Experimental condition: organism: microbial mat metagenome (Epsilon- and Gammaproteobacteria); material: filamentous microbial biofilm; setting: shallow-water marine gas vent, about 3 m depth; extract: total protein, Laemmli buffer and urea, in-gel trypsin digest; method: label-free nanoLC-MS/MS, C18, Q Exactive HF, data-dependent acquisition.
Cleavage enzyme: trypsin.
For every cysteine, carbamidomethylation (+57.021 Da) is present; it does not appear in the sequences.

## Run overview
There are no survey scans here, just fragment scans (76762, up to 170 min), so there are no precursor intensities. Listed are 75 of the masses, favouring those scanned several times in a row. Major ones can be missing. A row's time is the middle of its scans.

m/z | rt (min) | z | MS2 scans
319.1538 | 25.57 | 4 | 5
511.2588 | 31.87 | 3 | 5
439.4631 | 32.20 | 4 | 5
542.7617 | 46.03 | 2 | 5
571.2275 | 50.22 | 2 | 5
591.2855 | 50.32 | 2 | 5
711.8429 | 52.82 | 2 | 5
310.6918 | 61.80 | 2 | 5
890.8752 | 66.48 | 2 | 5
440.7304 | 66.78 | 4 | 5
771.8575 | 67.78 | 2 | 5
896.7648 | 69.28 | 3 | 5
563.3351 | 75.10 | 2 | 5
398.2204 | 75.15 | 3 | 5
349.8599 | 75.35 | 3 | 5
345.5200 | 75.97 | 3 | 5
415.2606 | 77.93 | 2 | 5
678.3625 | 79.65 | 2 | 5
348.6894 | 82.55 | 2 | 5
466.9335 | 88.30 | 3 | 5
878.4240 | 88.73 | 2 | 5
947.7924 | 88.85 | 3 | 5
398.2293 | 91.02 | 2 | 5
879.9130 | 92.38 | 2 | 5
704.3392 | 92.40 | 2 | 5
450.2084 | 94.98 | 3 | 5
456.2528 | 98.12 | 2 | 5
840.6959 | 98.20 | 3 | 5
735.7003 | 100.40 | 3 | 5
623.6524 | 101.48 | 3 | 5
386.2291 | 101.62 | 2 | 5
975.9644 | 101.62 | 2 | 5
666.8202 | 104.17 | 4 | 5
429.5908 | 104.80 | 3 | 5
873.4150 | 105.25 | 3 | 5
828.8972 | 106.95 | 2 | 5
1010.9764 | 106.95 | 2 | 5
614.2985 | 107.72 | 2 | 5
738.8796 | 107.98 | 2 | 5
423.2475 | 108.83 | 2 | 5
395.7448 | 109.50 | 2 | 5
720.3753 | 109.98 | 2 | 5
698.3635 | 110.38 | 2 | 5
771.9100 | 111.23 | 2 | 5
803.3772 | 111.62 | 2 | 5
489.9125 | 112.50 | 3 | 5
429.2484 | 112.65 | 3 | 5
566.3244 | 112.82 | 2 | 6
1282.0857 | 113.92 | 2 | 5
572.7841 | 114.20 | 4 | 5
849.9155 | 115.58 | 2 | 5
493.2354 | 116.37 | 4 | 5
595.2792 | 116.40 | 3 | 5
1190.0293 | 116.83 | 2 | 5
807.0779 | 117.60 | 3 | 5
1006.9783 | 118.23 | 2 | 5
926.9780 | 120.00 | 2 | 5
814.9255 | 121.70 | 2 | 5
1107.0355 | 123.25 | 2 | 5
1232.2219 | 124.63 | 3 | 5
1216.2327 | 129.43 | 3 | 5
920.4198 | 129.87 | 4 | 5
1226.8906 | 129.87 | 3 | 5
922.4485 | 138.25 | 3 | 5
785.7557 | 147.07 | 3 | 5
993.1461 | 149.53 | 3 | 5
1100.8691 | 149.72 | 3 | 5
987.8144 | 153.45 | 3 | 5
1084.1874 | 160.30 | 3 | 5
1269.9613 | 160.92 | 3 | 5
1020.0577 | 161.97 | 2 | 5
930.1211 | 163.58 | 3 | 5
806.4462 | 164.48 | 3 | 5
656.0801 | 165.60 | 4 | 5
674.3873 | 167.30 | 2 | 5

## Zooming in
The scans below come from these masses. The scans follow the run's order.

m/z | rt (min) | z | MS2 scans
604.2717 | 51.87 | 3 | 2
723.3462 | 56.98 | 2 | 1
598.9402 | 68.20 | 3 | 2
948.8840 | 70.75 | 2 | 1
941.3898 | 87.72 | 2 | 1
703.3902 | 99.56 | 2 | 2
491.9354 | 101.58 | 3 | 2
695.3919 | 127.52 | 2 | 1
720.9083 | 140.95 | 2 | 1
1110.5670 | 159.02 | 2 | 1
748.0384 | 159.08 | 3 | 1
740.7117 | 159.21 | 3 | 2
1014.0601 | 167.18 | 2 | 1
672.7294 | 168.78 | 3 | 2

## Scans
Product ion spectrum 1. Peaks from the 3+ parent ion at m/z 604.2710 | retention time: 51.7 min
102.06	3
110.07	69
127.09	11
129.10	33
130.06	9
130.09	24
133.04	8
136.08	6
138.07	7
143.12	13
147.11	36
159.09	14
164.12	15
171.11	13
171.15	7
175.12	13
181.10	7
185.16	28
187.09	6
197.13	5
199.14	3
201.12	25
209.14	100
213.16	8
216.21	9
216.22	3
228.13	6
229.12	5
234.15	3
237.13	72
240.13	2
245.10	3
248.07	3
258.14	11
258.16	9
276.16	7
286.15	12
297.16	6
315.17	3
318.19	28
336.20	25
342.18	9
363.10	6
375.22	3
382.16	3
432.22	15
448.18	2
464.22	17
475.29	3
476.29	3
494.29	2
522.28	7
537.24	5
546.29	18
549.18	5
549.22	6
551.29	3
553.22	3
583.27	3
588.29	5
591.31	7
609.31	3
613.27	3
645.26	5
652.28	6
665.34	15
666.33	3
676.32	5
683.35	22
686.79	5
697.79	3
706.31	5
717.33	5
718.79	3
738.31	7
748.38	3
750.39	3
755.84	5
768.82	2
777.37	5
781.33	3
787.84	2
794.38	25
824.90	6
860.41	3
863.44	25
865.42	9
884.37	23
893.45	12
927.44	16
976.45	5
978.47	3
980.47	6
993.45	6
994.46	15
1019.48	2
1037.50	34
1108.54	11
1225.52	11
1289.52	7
Candidate peptides: {"HVVWSCDPM(ox)HGNVEK": 0.99}
Ion assignments:
ion	m/z
imm. E	102.06
imm. H	110.07
y1-H2O	129.10
y1-NH3	130.09
imm. C(cam)	133.04
y1	147.11
imm. W	159.09
internal VV-CO	171.15
internal VV	199.14
internal VE-CO	201.12
a2	209.14
internal VE	229.12
b2	237.13
internal PM(ox)	245.10
internal SC	248.07
y2-H2O	258.14
internal VW-CO	258.16
y2	276.16
internal VW	286.15
b3-H2O	318.19
b3	336.20
y6++	342.18
internal SCD	363.10
y3	375.22
y8-CH4SO++	432.22
y8++	464.22
a4	494.29
b4	522.28
y5	546.29
internal WSCD	549.18
internal PM(ox)HGN	553.22
b5-H2O	591.31
b5	609.31
y11-CH4SO++	613.27
y11++	645.26
internal PM(ox)HGNV	652.28
y6-H2O	665.34
y6	683.35
y12-CH4SO++	706.31
b12++	718.79
y12++	738.31
y13-CH4SO++	755.84
y13++	787.84
y8-CH4SO	863.44
b7	884.37
y8	927.44
y9-CH4SO	978.47
y11-CH4SO	1225.52
y11	1289.52

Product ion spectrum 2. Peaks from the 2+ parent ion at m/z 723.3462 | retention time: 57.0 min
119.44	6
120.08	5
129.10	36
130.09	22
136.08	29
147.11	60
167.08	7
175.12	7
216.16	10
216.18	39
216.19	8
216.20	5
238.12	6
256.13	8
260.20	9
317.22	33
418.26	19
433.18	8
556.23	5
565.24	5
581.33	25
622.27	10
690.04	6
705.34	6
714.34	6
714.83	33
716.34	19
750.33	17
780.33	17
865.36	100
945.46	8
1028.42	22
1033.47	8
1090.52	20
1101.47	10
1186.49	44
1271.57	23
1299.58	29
Candidate peptides: {"RACYAQDYTGLK": 0.99}
Ion assignments:
ion	m/z
y1-H2O	129.10
y1-NH3	130.09
imm. Y	136.08
y1	147.11
y2	260.20
y3	317.22
y4	418.26
b7++	433.18
b9-H2O++	556.23
b9++	565.24
y5	581.33
b5	622.27
precursor-H2O++	714.34
precursor-NH3++	714.83
b6	750.33
b7	865.36
b8	1028.42
b10	1186.49
y11-H2O	1271.57
b11	1299.58

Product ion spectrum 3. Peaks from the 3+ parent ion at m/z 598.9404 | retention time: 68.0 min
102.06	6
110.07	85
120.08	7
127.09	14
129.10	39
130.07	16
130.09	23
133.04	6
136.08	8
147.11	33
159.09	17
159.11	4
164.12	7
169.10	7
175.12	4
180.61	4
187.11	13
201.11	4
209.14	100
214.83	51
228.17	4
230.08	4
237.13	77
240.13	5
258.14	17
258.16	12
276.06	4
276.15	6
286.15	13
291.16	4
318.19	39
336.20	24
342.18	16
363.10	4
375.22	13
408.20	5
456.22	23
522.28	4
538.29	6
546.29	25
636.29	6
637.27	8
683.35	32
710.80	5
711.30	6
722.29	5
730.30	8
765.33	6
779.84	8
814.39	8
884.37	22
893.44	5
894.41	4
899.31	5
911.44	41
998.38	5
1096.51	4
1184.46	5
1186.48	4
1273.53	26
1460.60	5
Against scan 1, this peptide measures about 15.99 Da lighter. Recurring here: that scan's b4, b7, y1, y2, y3, y5, y6 and y6++. Moved by the same mass, divided by the ion's charge: scan 1's b12++ to 710.80, y8 to 911.44, y8++ to 456.22, y11 to 1273.53, y11++ to 637.27.
Candidate peptides: {"HVVWSCDPMHGNVEK": 0.99}
Ion assignments:
ion	m/z
imm. E	102.06
imm. H	110.07
y1-H2O	129.10
y1-NH3	130.09
imm. C(cam)	133.04
y1	147.11
imm. W	159.09
a2	209.14
b2	237.13
y2-H2O	258.14
internal VW-CO	258.16
internal CD	276.06
y2	276.15
internal VW	286.15
b3-H2O	318.19
b3	336.20
y6++	342.18
internal SCD	363.10
y3	375.22
internal HGNV	408.20
y8++	456.22
b4	522.28
y5	546.29
internal PMHGNV	636.29
y11++	637.27
y6	683.35
b12++	710.80
b12++ M+1	711.30
y12++	730.30
y13++	779.84
y7	814.39
b7	884.37
y8-H2O	893.44
y8-NH3	894.41
y8	911.44
y10	1186.48
y11	1273.53

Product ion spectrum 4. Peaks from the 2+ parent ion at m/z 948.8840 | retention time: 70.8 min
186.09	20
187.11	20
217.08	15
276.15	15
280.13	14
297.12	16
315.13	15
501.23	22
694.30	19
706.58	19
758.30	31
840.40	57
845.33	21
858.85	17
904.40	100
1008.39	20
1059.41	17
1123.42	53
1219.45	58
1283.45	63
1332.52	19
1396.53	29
Candidate peptides: {"VSEGQLCDYSGM(ox)DYEK": 0.99}
Ion assignments:
ion	m/z
internal GQ	186.09
b2	187.11
internal SE	217.08
y2	276.15
internal EGQ-H2O	297.12
internal EGQ	315.13
b5	501.23
y6-CH4SO	694.30
y6	758.30
y7	845.33
y8	1008.39
y9-CH4SO	1059.41
y9	1123.42
y10-CH4SO	1219.45
y10	1283.45
y11	1396.53

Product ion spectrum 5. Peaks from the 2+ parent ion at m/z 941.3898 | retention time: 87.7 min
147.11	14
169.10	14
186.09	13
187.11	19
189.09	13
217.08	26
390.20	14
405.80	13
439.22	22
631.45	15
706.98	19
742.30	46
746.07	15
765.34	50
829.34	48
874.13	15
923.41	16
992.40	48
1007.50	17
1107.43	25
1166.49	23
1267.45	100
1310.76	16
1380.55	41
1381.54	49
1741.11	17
Candidate peptides: {"VSEGQLCDYSGMDYEK at M+1": 0.99}
Ion assignments:
ion	m/z
y1	147.11
b2-H2O	169.10
internal GQ	186.09
b2	187.11
internal SE-CO	189.09
internal SE	217.08
y3	439.22
y6	742.30
y7	829.34
y8	992.40
y9	1107.43
y10	1267.45
y11	1380.55
y11 M+1	1381.54

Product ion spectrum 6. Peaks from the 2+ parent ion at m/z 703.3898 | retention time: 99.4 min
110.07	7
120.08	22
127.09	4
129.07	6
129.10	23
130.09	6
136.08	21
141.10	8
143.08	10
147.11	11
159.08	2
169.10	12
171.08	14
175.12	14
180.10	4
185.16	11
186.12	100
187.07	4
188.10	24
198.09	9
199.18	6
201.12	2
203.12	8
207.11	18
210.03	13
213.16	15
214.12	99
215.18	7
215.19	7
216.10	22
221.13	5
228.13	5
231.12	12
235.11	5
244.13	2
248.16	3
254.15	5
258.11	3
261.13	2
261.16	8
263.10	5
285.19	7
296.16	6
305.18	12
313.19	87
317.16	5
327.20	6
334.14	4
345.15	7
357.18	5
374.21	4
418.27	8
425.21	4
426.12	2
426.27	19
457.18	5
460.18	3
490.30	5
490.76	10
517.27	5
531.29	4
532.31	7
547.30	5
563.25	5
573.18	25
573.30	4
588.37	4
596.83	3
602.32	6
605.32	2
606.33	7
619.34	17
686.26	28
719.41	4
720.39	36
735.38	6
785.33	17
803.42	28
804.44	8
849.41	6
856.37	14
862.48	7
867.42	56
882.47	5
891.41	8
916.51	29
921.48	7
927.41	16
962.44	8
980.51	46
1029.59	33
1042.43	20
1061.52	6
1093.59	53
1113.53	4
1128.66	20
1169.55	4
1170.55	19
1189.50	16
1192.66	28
Candidate peptides: {"NVVLIM(ox)TSNLGTK": 0.99}
Ion assignments:
ion	m/z
y1-H2O	129.10
y1-NH3	130.09
y1	147.11
internal GT	159.08
internal VL-CO	185.16
a2	186.12
internal VL	213.16
b2	214.12
internal NL	228.13
y2	248.16
internal IM(ox)	261.13
a3	285.19
b3-NH3	296.16
y3	305.18
b3	313.19
internal LIM(ox)	374.21
y4	418.27
y8-H2O++	425.21
b4	426.27
y9++	490.76
y5	532.31
y10++	547.30
y11++	596.83
y6	619.34
y7	720.39
y8-CH4SO	803.42
y8-H2O	849.41
y8	867.42
y9-CH4SO	916.51
y9	980.51
y10-CH4SO	1029.59
y10	1093.59
y11-CH4SO	1128.66
y11	1192.66

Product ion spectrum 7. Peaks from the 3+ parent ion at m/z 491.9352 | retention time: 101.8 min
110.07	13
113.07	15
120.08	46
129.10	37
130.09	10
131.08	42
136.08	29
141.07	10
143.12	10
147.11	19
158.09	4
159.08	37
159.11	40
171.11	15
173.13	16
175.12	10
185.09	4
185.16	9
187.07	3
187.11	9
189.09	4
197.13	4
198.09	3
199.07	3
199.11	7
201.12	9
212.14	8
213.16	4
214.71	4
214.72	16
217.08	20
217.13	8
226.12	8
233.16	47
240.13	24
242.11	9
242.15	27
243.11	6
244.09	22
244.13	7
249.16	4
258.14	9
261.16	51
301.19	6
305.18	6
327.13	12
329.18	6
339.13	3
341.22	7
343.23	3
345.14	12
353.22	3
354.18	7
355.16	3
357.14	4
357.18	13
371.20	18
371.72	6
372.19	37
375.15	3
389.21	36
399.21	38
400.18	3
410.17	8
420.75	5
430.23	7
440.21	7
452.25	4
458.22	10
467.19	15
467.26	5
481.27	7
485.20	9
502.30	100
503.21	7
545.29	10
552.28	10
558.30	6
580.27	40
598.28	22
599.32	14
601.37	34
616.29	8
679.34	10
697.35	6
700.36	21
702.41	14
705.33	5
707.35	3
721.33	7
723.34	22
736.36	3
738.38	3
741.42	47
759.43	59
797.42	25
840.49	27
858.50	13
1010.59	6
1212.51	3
Candidate peptides: no confident match

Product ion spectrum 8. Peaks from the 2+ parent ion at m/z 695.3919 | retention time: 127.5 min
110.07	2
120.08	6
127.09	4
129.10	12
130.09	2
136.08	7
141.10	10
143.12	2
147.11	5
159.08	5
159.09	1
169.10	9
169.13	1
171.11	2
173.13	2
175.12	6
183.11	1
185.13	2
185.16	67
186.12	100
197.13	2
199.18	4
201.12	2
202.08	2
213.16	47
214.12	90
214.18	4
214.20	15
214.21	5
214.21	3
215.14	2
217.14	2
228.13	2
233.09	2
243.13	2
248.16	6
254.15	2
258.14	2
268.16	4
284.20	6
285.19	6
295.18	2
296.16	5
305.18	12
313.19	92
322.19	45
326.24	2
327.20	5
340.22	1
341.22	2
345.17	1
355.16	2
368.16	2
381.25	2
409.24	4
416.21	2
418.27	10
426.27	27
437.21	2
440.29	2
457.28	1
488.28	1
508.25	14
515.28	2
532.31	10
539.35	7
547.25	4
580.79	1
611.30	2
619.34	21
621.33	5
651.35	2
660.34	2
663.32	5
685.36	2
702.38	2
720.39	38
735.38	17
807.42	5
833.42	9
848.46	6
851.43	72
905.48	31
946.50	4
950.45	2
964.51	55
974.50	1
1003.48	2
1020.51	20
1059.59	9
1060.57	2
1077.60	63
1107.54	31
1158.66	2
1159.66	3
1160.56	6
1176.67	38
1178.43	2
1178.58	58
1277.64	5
Compared with scan 6, this peptide measures about 16.00 Da lighter. Recurring here: scan 6's b4, y1, y2, y3, y4, y5, y6 and y7. Moved by the same mass: that scan's y8 to 851.43, y9 to 964.51, y10 to 1077.60, y11 to 1176.67.
Candidate peptides: {"NVVLIMTSNLGTK": 0.99}
Ion assignments:
ion	m/z
y1-H2O	129.10
y1-NH3	130.09
internal LG-CO	143.12
y1	147.11
internal GT	159.08
internal LG	171.11
internal VL-CO	185.16
a2	186.12
internal SN	202.08
internal VL	213.16
b2	214.12
internal NL	228.13
internal MT	233.09
y2	248.16
a3	285.19
b3-H2O	295.18
b3-NH3	296.16
y3	305.18
b3	313.19
internal VLI	326.24
b4-NH3	409.24
internal TSNL	416.21
y4	418.27
b4	426.27
internal VLIM	457.28
y5-NH3	515.28
y5	532.31
b5	539.35
y6	619.34
y7-H2O	702.38
y7	720.39
y8-H2O	833.42
y8	851.43
y9-H2O	946.50
y9	964.51
y10-H2O	1059.59
y10-NH3	1060.57
y10	1077.60
y11-H2O	1158.66
y11-H2O M+1	1159.66
y11	1176.67

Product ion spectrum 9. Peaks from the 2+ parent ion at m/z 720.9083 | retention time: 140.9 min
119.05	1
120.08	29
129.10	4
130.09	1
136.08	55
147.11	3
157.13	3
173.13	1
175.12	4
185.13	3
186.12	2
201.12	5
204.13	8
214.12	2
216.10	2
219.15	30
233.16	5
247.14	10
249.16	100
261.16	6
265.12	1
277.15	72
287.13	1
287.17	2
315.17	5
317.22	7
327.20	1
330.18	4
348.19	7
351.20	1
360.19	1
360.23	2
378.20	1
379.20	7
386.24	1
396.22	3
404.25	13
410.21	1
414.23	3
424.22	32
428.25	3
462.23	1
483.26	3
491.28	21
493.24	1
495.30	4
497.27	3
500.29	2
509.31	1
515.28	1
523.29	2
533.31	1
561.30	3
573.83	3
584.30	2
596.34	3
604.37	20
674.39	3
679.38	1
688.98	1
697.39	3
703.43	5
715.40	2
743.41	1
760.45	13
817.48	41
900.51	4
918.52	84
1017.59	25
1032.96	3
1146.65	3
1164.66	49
Candidate peptides: {"YIFVTGGVLSSLGK": 0.99}
Ion assignments:
ion	m/z
imm. F	120.08
y1-H2O	129.10
y1-NH3	130.09
imm. Y	136.08
y1	147.11
internal VT-CO	173.13
y2-H2O	186.12
internal VT	201.12
y2	204.13
internal GGV	214.12
internal TGG	216.10
internal FV-CO	219.15
internal IF-CO	233.16
internal FV	247.14
a2	249.16
internal IF	261.16
b2	277.15
internal VTGG	315.17
y3	317.22
internal GGVL	327.20
internal FVT-H2O	330.18
internal FVT	348.19
internal IFV	360.23
y4-H2O	386.24
a3	396.22
y4	404.25
b3	424.22
y5	491.28
a4	495.30
y11-H2O++	500.29
b4	523.29
y12-H2O++	573.83
y6	604.37
y7	703.43
y8	760.45
y9	817.48
y10-H2O	900.51
y10	918.52
y11	1017.59
y12-H2O	1146.65
y12	1164.66

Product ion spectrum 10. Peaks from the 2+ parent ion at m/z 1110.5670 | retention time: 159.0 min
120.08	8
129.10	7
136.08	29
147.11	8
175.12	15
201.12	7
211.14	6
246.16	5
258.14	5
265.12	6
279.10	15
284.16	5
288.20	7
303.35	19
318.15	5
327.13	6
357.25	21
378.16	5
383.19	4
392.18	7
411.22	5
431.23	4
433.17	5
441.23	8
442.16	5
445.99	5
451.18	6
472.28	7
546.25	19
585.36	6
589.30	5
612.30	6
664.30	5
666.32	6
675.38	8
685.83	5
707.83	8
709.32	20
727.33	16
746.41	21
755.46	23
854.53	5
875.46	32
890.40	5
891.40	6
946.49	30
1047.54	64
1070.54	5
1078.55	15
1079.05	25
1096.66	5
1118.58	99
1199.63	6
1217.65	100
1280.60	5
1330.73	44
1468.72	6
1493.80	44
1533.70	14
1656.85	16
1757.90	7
Candidate peptides: {"YDIATYYIVATAEATTNLAR": 0.99}
Ion assignments:
ion	m/z
imm. Y	136.08
y1	175.12
y2	246.16
internal TY	265.12
b2	279.10
internal YY	327.13
b3	392.18
b5-H2O	546.25
y6	675.38
b6-H2O	709.32
b6	727.33
y7	746.41
y8	875.46
b7	890.40
y9	946.49
y10	1047.54
y11	1118.58
y12-H2O	1199.63
y12	1217.65
y13	1330.73
y14	1493.80
y15	1656.85
y16	1757.90

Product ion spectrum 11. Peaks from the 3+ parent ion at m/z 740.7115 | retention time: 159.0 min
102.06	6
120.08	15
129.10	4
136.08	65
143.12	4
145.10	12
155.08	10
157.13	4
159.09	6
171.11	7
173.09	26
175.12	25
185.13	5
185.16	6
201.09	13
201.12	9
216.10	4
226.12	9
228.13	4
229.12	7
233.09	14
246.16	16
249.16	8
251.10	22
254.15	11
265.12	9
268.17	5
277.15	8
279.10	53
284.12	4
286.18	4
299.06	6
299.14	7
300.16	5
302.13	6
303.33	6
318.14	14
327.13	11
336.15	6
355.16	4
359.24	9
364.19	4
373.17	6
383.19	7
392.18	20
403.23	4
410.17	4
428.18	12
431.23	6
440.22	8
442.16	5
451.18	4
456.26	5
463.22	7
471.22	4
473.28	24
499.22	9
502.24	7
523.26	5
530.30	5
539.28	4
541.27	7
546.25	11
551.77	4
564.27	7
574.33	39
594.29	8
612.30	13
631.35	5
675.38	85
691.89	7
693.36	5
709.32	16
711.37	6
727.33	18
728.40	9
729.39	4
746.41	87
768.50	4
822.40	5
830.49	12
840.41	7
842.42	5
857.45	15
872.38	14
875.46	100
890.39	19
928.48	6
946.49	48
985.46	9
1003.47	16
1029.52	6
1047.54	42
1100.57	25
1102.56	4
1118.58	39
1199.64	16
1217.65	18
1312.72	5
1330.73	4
Same neutral mass as scan 10, in a different charge state and at about the same time. Recurring here: scan 10's y6, y7, y8, y9, y10, y11, y12 and y13.
Candidate peptides: {"YDIATYYIVATAEATTNLAR": 0.99}
Ion assignments:
ion	m/z
imm. E	102.06
imm. Y	136.08
internal VA-CO	143.12
internal AT-CO	145.10
internal AT-H2O	155.08
internal IA-CO	157.13
internal VA	171.11
internal AT	173.09
y1	175.12
internal IA	185.13
internal AE	201.09
internal DI-CO	201.12
internal TN	216.10
internal NL	228.13
internal DI	229.12
y2	246.16
internal YI-CO	249.16
a2	251.10
internal TY	265.12
internal IAT-H2O	268.17
internal YI	277.15
b2	279.10
internal TAE-H2O	284.12
internal IAT	286.18
internal YY-CO	299.14
internal DIA	300.16
internal TAE	302.13
internal ATY-H2O	318.14
internal YY	327.13
internal ATY	336.15
y3	359.24
a3	364.19
internal ATAE	373.17
b3	392.18
internal TYY-H2O	410.17
internal TYY	428.18
internal YYI	440.22
y4-NH3	456.26
b4	463.22
y4	473.28
internal ATYY	499.22
internal YYIV	539.28
internal TYYI	541.27
b5-H2O	546.25
b5	564.27
y5	574.33
y6	675.38
b6-H2O	709.32
b6	727.33
y7-H2O	728.40
y7-NH3	729.39
y7	746.41
y8-H2O	857.45
b7-H2O	872.38
y8	875.46
b7	890.39
y9-H2O	928.48
y9	946.49
b8-H2O	985.46
b8	1003.47
y10-H2O	1029.52
y10	1047.54
y11-H2O	1100.57
y11	1118.58
y12-H2O	1199.64
y12	1217.65
y13-H2O	1312.72
y13	1330.73

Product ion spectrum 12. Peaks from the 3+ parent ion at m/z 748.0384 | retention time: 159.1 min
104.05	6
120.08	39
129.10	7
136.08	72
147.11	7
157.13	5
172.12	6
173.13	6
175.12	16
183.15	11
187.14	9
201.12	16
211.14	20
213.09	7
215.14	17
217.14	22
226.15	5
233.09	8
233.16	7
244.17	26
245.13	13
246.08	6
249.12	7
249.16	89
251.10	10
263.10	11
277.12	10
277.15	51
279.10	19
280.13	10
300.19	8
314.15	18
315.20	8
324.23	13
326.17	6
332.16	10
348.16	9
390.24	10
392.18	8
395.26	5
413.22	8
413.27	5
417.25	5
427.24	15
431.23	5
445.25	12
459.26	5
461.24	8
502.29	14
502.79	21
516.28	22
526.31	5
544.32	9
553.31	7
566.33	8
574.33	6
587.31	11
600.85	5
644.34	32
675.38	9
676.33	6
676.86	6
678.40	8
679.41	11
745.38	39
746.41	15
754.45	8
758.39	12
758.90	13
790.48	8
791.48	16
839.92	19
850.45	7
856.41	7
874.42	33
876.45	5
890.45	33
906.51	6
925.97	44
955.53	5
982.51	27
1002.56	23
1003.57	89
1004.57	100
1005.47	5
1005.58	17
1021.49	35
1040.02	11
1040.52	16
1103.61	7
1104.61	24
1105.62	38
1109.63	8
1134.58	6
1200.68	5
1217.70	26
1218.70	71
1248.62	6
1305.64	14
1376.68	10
Relative to scan 10, the neutral mass is about 21.97 Da heavier. Recurring here: scan 10's b2, b3, y1, y6 and y7.
Candidate peptides: {"YDIATYYIVATAEATTNLAR with a sodium ion in place of a proton (+21.982 Da); the site is not settled": 0.90}
Ion assignments:
ion	m/z
imm. Y	136.08
y1	175.12
a2	251.10
b2	279.10
b3	392.18
y5	574.33
y6	675.38
y13++	676.86
y7	746.41
y14++	758.39
y14++ M+1	758.90
y15++	839.92
y16++	890.45
y17++	925.97
y18++	982.51
y19++	1040.02
y19++ M+1	1040.52

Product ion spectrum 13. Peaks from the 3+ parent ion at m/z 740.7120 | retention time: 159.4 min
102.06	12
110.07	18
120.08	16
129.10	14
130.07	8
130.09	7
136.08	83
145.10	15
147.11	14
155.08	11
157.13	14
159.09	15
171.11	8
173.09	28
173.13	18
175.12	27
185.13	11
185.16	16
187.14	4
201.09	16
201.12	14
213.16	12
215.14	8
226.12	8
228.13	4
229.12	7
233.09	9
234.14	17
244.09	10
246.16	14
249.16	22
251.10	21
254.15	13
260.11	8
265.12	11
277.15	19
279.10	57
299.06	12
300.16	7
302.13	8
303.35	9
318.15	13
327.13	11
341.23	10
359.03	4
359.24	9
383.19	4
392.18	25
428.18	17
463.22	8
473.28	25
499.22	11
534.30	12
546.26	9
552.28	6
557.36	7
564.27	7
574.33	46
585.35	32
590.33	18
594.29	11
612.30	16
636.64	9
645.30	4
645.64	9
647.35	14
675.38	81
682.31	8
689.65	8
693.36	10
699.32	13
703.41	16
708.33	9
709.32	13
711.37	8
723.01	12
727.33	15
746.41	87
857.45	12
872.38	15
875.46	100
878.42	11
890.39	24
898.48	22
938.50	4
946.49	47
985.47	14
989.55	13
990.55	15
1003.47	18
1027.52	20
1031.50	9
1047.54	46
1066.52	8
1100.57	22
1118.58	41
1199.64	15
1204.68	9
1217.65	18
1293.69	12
Same precursor as scan 11 and at about the same time. Recurring here: that scan's y5, y6, y7, y8, y9, y10, y11 and y12.
Candidate peptides: {"YDIATYYIVATAEATTNLAR": 0.99}
Ion assignments:
ion	m/z
imm. E	102.06
imm. Y	136.08
internal AT-CO	145.10
internal AT-H2O	155.08
internal IA-CO	157.13
internal VA	171.11
internal AT	173.09
y1	175.12
internal IA	185.13
internal IV-CO	185.16
internal AE	201.09
internal DI-CO	201.12
internal IV	213.16
internal NL	228.13
internal DI	229.12
y2	246.16
internal YI-CO	249.16
a2	251.10
internal TY	265.12
internal YI	277.15
b2	279.10
internal DIA	300.16
internal TAE	302.13
internal YY	327.13
y3-H2O	341.23
y3	359.24
b3	392.18
internal TYY	428.18
b4	463.22
y4	473.28
internal ATYY	499.22
b5-H2O	546.26
b5	564.27
y5	574.33
y6	675.38
b6-H2O	709.32
b6	727.33
y7	746.41
y8-H2O	857.45
b7-H2O	872.38
y8	875.46
b7	890.39
y9	946.49
b8-H2O	985.47
b8	1003.47
y10	1047.54
y11-H2O	1100.57
y11	1118.58
y12-H2O	1199.64
y12	1217.65

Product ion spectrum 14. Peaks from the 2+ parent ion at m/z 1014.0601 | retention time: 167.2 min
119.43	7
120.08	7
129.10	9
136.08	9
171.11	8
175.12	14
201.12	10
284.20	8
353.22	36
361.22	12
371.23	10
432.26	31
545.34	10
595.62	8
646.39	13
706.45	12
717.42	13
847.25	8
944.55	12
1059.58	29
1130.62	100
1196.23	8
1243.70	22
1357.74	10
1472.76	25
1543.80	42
Candidate peptides: {"GVITLADNIADNIATIASVR": 0.99}
Ion assignments:
ion	m/z
a2	129.10
y1	175.12
b4-H2O	353.22
y3	361.22
b4	371.23
y4	432.26
y5	545.34
y6	646.39
y7	717.42
y9	944.55
y10	1059.58
y11	1130.62
y12	1243.70
y13	1357.74
y14	1472.76
y15	1543.80

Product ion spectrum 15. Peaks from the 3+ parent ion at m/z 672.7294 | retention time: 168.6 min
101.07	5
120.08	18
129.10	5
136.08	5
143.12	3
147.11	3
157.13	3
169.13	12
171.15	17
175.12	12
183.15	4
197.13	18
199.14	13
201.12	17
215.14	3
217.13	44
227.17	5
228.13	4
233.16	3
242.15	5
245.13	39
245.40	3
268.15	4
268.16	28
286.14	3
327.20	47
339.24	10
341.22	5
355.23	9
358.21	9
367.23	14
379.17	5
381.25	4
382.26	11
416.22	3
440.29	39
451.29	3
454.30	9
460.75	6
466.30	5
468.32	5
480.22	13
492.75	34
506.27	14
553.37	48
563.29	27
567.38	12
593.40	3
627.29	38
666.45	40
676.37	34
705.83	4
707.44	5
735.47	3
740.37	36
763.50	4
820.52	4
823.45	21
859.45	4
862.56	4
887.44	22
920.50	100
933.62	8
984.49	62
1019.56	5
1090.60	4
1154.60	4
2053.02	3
Candidate peptides: {"VVQIILPVAVPFIFTGM(ox)R": 0.99}
Ion assignments:
ion	m/z
imm. Q	101.07
imm. F	120.08
internal PV-CO	169.13
a2	171.15
y1	175.12
internal PV	197.13
b2	199.14
internal PF-CO	217.13
internal II	227.17
internal VQ	228.13
internal QI	242.15
internal PF	245.13
internal PVA	268.16
b3	327.20
internal VQI	341.22
internal QII	355.23
internal PFI	358.21
internal PVAV	367.23
y3	379.17
internal LPVA	381.25
y4-CH4SO	416.22
b4	440.29
internal VQII	454.30
y8-CH4SO++	460.75
internal QIIL	468.32
y4	480.22
y8++	492.75
b5	553.37
y5-CH4SO	563.29
y5	627.29
b6	666.45
y6-CH4SO	676.37
y6	740.37
b7	763.50
y7-CH4SO	823.45
b8	862.56
y7	887.44
y8-CH4SO	920.50
b9	933.62
y8	984.49
y9-CH4SO	1019.56
y10-CH4SO	1090.60
y10	1154.60

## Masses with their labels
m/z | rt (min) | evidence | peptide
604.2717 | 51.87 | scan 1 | HVVWSCDPM(ox)HGNVEK
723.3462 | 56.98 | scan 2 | RACYAQDYTGLK
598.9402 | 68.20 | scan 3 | HVVWSCDPMHGNVEK
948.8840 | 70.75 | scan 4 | VSEGQLCDYSGM(ox)DYEK
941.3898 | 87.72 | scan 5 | VSEGQLCDYSGMDYEK at M+1
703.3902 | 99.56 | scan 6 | NVVLIM(ox)TSNLGTK
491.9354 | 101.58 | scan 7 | not assigned
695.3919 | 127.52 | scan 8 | NVVLIMTSNLGTK
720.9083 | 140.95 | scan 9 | YIFVTGGVLSSLGK
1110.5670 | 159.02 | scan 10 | YDIATYYIVATAEATTNLAR
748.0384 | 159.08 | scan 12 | YDIATYYIVATAEATTNLAR with a sodium ion in place of a proton (+21.982 Da) (unlocalised)
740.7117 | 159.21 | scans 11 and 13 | YDIATYYIVATAEATTNLAR
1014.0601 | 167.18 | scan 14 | GVITLADNIADNIATIASVR
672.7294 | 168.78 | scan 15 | VVQIILPVAVPFIFTGM(ox)R